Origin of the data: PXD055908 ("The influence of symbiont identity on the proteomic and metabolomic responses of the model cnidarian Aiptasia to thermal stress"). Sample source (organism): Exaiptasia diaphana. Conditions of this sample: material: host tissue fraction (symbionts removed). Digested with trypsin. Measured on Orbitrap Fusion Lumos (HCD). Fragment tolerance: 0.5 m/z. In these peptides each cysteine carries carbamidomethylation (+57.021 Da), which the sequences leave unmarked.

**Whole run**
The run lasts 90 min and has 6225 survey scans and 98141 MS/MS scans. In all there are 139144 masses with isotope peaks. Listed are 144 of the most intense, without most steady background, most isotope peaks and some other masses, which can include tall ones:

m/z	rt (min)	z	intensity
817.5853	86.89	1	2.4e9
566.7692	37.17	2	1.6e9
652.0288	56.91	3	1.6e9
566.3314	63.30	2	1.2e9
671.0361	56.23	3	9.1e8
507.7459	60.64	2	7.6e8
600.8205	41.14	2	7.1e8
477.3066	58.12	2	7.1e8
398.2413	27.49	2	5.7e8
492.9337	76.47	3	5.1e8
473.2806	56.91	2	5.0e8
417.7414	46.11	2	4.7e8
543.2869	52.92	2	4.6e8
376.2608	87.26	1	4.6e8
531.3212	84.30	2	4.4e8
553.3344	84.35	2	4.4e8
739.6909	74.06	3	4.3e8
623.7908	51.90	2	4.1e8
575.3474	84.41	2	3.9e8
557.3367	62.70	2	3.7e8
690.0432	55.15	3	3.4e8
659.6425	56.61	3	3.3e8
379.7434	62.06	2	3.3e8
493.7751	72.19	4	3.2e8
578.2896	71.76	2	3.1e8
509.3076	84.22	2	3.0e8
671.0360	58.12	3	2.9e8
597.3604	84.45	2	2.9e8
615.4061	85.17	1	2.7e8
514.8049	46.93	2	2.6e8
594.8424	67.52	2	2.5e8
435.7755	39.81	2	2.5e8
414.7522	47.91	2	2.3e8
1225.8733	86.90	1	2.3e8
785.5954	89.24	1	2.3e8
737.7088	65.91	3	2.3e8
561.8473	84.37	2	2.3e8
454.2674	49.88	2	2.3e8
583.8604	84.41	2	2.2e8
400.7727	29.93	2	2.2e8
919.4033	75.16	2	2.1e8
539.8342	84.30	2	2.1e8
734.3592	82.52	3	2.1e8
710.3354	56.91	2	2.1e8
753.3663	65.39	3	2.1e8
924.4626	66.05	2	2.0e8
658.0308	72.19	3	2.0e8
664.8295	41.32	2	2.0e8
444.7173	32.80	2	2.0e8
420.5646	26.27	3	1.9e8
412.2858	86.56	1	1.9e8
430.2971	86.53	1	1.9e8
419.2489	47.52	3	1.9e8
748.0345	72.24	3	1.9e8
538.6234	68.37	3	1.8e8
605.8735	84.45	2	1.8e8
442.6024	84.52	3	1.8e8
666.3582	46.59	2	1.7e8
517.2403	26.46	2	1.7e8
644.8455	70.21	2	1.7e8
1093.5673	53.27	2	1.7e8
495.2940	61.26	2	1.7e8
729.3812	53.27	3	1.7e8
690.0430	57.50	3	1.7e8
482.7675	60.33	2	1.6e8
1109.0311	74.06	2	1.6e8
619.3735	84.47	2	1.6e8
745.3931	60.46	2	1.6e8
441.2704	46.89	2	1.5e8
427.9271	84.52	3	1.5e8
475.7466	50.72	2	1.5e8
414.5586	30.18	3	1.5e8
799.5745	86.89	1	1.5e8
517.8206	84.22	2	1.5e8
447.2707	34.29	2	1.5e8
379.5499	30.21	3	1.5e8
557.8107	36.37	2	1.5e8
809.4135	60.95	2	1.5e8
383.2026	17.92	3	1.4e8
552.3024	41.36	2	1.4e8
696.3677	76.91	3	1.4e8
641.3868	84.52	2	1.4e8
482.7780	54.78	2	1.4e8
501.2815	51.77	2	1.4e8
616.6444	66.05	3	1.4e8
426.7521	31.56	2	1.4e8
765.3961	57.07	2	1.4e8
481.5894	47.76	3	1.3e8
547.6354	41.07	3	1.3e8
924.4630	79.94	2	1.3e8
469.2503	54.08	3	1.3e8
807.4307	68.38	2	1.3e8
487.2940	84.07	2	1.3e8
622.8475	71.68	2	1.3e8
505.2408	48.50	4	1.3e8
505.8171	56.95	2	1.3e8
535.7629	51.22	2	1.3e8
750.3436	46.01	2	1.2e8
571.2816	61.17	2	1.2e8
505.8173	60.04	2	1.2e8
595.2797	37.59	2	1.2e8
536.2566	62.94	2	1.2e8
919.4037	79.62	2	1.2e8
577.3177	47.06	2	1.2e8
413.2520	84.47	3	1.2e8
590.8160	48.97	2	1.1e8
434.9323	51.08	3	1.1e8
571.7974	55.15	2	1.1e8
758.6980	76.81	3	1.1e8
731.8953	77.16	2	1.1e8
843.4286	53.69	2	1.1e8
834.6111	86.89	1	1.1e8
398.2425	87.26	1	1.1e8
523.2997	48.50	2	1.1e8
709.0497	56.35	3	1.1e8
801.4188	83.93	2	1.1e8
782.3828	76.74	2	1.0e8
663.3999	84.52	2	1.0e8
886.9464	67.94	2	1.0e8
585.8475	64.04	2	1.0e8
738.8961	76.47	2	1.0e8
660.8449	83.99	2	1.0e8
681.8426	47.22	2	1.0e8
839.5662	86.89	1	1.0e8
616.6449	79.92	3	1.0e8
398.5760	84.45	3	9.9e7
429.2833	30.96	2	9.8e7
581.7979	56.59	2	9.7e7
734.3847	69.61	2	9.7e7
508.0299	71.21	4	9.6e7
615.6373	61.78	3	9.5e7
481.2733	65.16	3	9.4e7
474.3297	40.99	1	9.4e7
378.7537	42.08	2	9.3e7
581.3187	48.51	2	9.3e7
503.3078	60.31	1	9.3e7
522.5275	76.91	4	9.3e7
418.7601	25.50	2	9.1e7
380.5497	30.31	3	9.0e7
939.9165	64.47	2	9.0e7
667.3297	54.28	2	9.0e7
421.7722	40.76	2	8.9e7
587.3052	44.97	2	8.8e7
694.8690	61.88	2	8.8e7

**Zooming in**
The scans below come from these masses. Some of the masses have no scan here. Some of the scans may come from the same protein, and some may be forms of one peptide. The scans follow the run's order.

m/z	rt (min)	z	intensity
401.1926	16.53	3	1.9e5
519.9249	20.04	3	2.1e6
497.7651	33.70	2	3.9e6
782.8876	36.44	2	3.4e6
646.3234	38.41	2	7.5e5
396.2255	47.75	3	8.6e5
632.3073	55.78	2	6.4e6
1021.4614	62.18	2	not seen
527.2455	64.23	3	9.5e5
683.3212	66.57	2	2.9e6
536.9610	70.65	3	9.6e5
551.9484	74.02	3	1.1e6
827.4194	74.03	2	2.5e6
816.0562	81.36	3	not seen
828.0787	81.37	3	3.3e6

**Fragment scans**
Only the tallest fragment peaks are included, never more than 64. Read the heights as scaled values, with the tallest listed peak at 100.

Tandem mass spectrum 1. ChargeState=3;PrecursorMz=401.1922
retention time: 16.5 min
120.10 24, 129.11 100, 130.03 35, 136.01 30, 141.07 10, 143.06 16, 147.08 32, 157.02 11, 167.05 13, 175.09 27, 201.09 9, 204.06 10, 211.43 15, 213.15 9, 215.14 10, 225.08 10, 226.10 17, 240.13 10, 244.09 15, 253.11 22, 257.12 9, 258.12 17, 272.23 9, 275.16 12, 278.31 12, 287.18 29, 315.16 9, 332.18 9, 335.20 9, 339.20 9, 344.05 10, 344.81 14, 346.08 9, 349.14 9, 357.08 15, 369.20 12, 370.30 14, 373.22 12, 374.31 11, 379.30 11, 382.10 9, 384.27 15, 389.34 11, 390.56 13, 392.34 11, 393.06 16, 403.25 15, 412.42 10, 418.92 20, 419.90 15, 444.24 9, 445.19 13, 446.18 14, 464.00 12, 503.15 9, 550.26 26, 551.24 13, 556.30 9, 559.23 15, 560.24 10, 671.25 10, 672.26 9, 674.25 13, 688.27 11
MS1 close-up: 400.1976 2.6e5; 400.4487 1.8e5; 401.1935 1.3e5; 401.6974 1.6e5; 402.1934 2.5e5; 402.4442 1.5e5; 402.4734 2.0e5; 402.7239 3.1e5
Peaks accounted for: 129.11 = y1-H2O, 136.01 = imm(Y), 147.08 = y1, 244.09 = y4²⁺, 275.16 = y2, 559.23 = b4
Putative peptide: [Acetyl]-SEYHRPDQK, probability 0.99

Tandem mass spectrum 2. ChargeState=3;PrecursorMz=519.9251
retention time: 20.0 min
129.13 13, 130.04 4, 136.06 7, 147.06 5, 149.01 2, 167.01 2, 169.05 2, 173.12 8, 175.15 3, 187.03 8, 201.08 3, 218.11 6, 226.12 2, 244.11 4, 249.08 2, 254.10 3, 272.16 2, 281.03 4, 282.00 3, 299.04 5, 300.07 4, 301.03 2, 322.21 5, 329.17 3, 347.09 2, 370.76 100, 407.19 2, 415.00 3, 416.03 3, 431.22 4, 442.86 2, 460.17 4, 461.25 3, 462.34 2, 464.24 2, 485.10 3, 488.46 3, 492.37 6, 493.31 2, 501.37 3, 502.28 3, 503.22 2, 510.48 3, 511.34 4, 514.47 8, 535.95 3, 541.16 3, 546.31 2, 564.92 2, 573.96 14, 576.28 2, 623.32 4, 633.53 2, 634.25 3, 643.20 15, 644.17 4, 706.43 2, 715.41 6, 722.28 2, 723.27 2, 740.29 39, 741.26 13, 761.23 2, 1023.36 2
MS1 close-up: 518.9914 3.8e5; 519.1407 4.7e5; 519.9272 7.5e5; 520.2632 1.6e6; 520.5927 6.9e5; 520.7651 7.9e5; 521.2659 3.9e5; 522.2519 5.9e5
Peaks accounted for: 129.13 = y1-H2O, 136.06 = imm(Y), 147.06 = y1, 218.11 = y2, 329.17 = y3-H2O, 347.09 = y3, 407.19 = b3, 460.17 = y4, 576.28 = y10²⁺, 623.32 = y5, 715.41 = y12²⁺, 1023.36 = y9
Putative peptide: KYDKDGNNYIEAK, probability 0.90

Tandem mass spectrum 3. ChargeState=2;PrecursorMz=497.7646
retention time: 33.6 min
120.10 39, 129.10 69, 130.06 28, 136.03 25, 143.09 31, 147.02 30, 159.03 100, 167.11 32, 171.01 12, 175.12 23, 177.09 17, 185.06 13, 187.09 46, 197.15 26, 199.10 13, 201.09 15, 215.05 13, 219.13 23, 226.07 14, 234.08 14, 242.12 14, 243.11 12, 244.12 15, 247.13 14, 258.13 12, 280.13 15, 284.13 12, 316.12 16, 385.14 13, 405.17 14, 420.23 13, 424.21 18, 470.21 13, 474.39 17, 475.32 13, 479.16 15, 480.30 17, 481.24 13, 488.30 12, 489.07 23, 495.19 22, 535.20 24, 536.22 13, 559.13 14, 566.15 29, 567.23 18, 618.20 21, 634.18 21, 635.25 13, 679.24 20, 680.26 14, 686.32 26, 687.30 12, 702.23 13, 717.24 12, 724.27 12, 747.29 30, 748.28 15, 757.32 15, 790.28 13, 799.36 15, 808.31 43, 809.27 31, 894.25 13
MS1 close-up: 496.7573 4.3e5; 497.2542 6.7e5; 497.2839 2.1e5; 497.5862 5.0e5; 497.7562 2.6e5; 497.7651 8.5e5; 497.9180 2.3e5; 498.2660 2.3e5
Peaks accounted for: 129.10 = y1-H2O, 136.03 = imm(Y), 147.02 = y1, 159.03 = a2, 187.09 = b2, 316.12 = b3, 424.21 = y3, 495.19 = y4, 566.15 = y5, 679.24 = y6, 808.31 = y7
Putative peptide: SVELAANYK, probability 0.99

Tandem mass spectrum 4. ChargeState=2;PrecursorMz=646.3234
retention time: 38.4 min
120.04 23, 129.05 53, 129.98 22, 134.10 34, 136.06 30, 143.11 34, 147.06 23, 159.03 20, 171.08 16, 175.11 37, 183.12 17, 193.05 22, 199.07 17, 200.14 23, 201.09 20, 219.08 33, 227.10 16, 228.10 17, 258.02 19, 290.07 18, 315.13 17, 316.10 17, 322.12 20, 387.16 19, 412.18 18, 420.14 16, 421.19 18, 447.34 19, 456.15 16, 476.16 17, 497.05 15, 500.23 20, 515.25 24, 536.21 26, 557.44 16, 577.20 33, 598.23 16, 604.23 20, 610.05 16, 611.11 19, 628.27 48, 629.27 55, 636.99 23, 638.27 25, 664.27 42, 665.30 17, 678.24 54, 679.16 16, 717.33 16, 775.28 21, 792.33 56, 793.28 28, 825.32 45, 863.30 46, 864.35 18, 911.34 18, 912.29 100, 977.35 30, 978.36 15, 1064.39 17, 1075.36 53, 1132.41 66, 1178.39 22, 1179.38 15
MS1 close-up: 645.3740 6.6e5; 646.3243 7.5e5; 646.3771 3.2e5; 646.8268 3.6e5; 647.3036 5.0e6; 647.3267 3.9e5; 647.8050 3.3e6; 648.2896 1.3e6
Peaks accounted for: 120.04 = imm(F), 143.11 = a2, 171.08 = b2, 175.11 = y1, 200.14 = a3, 228.10 = b3, 315.13 = b4, 322.12 = y2, 412.18 = b5-NH3, 421.19 = y3, 500.23 = b6, 536.21 = y4, 628.27 = b7, 664.27 = y5, 665.30 = y5+i, 775.28 = y6-NH3, 792.33 = y6, 793.28 = y6+i, 863.30 = y7, 864.35 = y7+i, 977.35 = y8, 978.36 = y8+i, 1064.39 = y9, 1178.39 = y11, 1179.38 = y11+i
Putative peptide: LGGSNAQQDVFR, probability 0.99

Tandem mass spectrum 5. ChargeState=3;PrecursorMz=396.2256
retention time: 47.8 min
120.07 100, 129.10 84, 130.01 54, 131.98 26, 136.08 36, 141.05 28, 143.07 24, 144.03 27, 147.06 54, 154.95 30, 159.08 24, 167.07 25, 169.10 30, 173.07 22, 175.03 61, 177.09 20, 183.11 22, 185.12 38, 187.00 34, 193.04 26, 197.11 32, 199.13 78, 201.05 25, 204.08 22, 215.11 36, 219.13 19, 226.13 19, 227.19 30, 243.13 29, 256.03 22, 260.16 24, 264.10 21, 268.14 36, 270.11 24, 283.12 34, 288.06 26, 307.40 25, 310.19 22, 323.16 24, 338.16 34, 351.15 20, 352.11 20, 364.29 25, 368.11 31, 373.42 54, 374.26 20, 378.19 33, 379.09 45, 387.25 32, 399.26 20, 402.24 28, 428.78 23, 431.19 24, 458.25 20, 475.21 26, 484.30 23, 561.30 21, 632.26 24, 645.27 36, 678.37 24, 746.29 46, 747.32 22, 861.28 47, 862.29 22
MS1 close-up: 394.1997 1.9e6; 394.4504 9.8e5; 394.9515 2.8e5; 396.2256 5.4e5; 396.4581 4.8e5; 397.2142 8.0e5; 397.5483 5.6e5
Peaks accounted for: 136.08 = imm(Y), 175.03 = y1, 199.13 = a2, 227.19 = b2, 288.06 = y7³⁺, 323.16 = y5²⁺, 338.16 = y2, 431.19 = y7²⁺, 475.21 = y3, 645.27 = y5, 746.29 = y6, 747.32 = y6+i, 861.28 = y7, 862.29 = y7+i
Putative peptide: LIVDTGLHYR, probability 0.99

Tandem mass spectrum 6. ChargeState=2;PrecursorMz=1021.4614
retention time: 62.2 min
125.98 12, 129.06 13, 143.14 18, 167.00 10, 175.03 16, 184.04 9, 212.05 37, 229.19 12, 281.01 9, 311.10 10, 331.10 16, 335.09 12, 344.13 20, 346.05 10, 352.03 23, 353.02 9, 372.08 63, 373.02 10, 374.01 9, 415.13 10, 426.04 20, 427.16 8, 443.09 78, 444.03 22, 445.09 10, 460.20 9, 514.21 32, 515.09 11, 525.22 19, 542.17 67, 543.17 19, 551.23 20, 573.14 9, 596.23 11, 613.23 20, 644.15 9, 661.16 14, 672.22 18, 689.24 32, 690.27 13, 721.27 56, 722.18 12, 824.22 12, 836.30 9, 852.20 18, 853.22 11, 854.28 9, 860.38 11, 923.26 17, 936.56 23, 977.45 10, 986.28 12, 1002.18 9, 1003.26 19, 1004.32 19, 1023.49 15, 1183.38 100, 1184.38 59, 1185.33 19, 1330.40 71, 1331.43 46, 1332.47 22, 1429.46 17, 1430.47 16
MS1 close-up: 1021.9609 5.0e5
Peaks accounted for: 143.14 = a2, 175.03 = y1, 514.21 = a5, 525.22 = b5-NH3, 542.17 = b5, 543.17 = b5+i, 551.23 = y4, 596.23 = b6-NH3, 613.23 = b6, 721.27 = y6, 722.18 = y6+i, 836.30 = y7, 923.26 = y8, 936.56 = y16²⁺, 1004.32 = b9-H2O, 1183.38 = y10, 1184.38 = y10+i, 1330.40 = y11, 1331.43 = y11+i, 1429.46 = y12, 1430.47 = y12+i
Putative peptide: AVPNCAVFYPSDAVSCER, probability 0.99

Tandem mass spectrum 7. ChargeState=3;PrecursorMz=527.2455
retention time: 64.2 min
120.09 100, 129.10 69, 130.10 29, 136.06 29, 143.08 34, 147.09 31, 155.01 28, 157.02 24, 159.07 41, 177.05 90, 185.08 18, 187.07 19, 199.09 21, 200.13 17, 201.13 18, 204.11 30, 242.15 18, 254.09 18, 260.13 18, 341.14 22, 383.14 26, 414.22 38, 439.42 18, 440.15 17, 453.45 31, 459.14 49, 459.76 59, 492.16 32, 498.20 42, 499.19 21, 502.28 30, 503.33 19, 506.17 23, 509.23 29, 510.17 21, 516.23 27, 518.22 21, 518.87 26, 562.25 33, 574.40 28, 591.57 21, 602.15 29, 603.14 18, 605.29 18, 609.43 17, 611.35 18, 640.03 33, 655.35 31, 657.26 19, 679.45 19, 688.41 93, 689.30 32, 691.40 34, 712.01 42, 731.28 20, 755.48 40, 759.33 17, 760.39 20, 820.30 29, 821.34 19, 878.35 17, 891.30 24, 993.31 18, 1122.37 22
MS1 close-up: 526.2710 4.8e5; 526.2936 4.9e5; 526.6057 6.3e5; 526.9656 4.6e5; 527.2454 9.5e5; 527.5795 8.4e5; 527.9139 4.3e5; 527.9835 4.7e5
Peaks accounted for: 120.09 = imm(F), 129.10 = y1-H2O, 147.09 = y1, 177.05 = a2, 187.07 = b2-H2O or y2-NH3, 204.11 = y2, 341.14 = y3, 440.15 = b5-H2O or y7²⁺, 602.15 = y5, 611.35 = y10²⁺ or b11-H2O²⁺, 640.03 = y11²⁺, 688.41 = y12²⁺, 731.28 = y6, 878.35 = y7, 993.31 = y8, 1122.37 = y9
Putative peptide: GFPGVEDFENFHGK, probability 0.99

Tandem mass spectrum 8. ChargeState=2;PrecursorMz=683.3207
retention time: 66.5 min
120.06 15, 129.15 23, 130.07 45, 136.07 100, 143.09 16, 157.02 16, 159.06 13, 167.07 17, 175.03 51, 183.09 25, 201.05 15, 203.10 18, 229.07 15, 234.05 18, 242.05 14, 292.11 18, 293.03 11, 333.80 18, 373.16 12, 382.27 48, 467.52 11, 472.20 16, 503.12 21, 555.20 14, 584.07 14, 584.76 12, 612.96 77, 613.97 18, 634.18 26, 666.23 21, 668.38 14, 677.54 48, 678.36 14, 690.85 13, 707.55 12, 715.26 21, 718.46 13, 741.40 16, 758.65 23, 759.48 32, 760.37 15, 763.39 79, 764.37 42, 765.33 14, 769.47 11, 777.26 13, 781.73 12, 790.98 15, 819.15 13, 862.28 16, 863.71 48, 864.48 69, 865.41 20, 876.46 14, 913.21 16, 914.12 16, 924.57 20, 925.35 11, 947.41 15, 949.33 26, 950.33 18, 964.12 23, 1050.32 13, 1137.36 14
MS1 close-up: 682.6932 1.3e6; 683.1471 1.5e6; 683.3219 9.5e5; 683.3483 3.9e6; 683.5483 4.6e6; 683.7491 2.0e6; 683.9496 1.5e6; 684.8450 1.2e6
Peaks accounted for: 120.06 = imm(F), 136.07 = imm(Y), 157.02 = y1-H2O, 175.03 = y1, 201.05 = a2, 229.07 = b2, 715.26 = y5, 862.28 = y6, 949.33 = y7, 950.33 = y7+i, 1050.32 = y8, 1137.36 = y9
Putative peptide: LDSTSFYETFR, probability 0.90

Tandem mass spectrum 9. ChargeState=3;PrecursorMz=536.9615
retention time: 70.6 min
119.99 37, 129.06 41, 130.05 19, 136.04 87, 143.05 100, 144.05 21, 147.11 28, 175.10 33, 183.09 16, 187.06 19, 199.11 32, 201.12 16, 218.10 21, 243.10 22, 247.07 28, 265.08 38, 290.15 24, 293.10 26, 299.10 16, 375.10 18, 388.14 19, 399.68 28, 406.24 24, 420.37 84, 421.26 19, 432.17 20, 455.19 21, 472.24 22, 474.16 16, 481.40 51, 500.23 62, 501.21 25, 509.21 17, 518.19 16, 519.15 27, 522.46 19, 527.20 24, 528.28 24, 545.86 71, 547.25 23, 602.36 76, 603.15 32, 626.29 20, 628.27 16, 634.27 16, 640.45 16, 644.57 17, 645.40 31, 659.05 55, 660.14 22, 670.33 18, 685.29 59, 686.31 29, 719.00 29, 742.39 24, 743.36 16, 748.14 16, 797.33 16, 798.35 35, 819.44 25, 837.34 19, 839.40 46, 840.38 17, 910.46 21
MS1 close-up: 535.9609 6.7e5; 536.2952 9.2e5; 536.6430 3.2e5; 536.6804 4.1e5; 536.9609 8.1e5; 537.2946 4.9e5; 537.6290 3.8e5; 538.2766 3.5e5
Peaks accounted for: 136.04 = imm(Y), 175.10 = y1, 265.08 = a2, 290.15 = y2, 293.10 = b2, 388.14 = b3-H2O, 399.68 = y7²⁺, 406.24 = b6²⁺ or b3, 481.40 = y8²⁺, 500.23 = y4, 519.15 = b4, 545.86 = y9²⁺, 602.36 = y10²⁺, 628.27 = y5, 659.05 = y11²⁺, 685.29 = y6, 686.31 = y6+i, 798.35 = y7
Putative peptide: EYLLEYLGKPIDR, probability 0.99

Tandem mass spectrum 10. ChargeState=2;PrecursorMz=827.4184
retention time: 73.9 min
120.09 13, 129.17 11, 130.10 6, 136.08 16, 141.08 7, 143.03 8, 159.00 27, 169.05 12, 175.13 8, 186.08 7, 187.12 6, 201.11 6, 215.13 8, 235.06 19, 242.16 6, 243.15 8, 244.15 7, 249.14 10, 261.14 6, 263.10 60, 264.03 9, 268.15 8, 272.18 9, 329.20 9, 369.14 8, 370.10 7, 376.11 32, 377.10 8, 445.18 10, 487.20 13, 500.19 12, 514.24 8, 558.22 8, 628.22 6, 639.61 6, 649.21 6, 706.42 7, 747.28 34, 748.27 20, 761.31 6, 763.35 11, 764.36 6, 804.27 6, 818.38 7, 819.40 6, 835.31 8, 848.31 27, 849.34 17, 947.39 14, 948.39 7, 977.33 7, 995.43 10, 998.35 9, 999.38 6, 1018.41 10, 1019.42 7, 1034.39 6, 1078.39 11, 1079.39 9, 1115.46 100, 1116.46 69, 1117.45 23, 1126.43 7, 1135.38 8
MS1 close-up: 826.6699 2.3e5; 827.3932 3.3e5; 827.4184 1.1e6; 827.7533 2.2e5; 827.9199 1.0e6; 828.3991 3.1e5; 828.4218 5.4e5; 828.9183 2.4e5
Peaks accounted for: 120.09 = imm(F), 136.08 = imm(Y), 175.13 = y1, 235.06 = a2, 263.10 = b2, 376.11 = b3, 377.10 = b3+i, 487.20 = y5, 558.22 = y11²⁺, 747.28 = y7, 748.27 = y7+i, 818.38 = prec-H2O²⁺, 848.31 = y8, 849.34 = y8+i, 947.39 = y9, 948.39 = y9+i, 1018.41 = y10, 1019.42 = y10+i, 1115.46 = y11, 1116.46 = y11+i
Putative peptide: DFLYPAVTPYPGTGR, probability 0.99

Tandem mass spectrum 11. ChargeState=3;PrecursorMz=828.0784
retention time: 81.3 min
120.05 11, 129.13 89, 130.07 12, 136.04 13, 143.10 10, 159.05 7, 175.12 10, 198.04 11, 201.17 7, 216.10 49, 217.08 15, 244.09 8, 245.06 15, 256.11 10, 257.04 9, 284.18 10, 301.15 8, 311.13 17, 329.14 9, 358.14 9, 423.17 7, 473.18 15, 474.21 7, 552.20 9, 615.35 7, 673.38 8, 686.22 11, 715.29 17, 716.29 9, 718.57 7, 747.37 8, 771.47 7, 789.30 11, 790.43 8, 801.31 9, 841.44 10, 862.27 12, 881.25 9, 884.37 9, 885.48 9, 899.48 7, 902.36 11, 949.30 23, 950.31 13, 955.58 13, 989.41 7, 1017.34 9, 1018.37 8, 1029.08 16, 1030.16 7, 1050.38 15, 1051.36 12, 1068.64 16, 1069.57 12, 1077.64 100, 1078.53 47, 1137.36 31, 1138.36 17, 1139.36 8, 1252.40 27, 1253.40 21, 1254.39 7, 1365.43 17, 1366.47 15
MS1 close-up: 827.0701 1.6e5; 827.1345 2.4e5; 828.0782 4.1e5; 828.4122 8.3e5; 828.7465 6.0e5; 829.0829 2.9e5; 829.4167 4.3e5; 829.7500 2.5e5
Relative to scan 8, the neutral mass is about 1116.59 Da heavier. Shared peaks include scan 8's y1, y5, y6, y7, y8 and y9.
Peaks accounted for: 120.05 = imm(F), 136.04 = imm(Y), 175.12 = y1, 201.17 = b2, 301.15 = a3, 311.13 = b3-H2O, 329.14 = b3, 358.14 = y5²⁺, 423.17 = y3, 552.20 = y4, 673.38 = b12²⁺, 686.22 = b6, 715.29 = y5, 716.29 = y5+i, 718.57 = y18³⁺, 747.37 = y12²⁺, 801.31 = b7, 841.44 = y14²⁺, 862.27 = y6, 884.37 = b16²⁺ or b8-H2O, 902.36 = b8, 949.30 = y7, 950.31 = y7+i, 955.58 = y16²⁺, 989.41 = b9, 1029.08 = y17²⁺, 1050.38 = y8, 1051.36 = y8+i, 1077.64 = y18²⁺, 1137.36 = y9, 1138.36 = y9+i, 1252.40 = y10, 1253.40 = y10+i, 1365.43 = y11, 1366.47 = y11+i
Putative peptide: [Acetyl]-ASKPFLDTSKLDSTSFYETFR, probability 0.99

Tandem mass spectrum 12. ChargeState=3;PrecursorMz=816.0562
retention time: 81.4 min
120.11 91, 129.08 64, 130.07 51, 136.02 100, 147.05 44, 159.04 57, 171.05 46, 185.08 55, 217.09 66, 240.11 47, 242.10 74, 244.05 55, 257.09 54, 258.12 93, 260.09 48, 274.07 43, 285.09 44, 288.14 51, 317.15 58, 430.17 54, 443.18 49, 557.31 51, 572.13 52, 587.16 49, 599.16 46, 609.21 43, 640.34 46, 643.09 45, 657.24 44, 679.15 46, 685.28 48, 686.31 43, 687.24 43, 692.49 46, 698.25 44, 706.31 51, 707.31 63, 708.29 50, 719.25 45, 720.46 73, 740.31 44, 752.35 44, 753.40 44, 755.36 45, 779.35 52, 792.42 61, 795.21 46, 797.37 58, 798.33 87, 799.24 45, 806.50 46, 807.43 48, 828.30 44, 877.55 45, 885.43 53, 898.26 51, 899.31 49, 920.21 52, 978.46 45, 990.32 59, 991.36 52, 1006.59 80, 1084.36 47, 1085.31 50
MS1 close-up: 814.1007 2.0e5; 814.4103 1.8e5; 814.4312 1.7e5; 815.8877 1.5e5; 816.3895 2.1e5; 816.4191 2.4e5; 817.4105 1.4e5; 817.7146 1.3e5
Peaks accounted for: none
Putative peptide: no reliable match

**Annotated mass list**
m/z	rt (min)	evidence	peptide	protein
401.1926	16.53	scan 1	[Acetyl]-SEYHRPDQK	transketolase (A0A913XI36)
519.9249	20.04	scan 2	KYDKDGNNYIEAK	EF-hand domain-containing protein (A0A913YMN2)
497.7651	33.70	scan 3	SVELAANYK	transketolase (A0A913XI36)
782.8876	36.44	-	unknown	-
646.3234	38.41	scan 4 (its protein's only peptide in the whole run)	LGGSNAQQDVFR	Tetratricopeptide repeat protein 38 (A0A913Y0Y2) (rests on one peptide)
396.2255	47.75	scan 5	LIVDTGLHYR	DUF885 domain-containing protein (A0A913X0J5)
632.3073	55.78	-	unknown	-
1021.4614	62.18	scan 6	AVPNCAVFYPSDAVSCER	transketolase (A0A913XI36)
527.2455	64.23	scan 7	GFPGVEDFENFHGK	transketolase (A0A913XI36)
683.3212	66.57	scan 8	LDSTSFYETFR	EF-hand domain-containing protein (A0A913YMN2)
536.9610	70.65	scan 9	EYLLEYLGKPIDR	DUF885 domain-containing protein (A0A913X0J5)
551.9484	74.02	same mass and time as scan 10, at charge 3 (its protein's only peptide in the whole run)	DFLYPAVTPYPGTGR	Spermatogenesis-associated protein 6 N-terminal domain-containing protein (A0A913WVN4) (rests on one peptide)
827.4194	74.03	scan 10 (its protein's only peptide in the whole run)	DFLYPAVTPYPGTGR	Spermatogenesis-associated protein 6 N-terminal domain-containing protein (A0A913WVN4) (rests on one peptide)
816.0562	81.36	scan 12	unknown	-
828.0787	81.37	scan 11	[Acetyl]-ASKPFLDTSKLDSTSFYETFR	EF-hand domain-containing protein (A0A913YMN2)

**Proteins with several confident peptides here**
- Scans 1, 3, 6 and 7: 4 peptides of transketolase (A0A913XI36). These scans cover residues 2-10, 251-264 and 443-469 of its 625 residues.
- Scans 2, 8 and 11: 3 peptides of EF-hand domain-containing protein (A0A913YMN2). These scans cover residues 2-35 of its 366 residues.
- Scans 5 and 9: 2 peptides of DUF885 domain-containing protein (A0A913X0J5). These scans cover residues 153-165 and 486-495 of its 636 residues.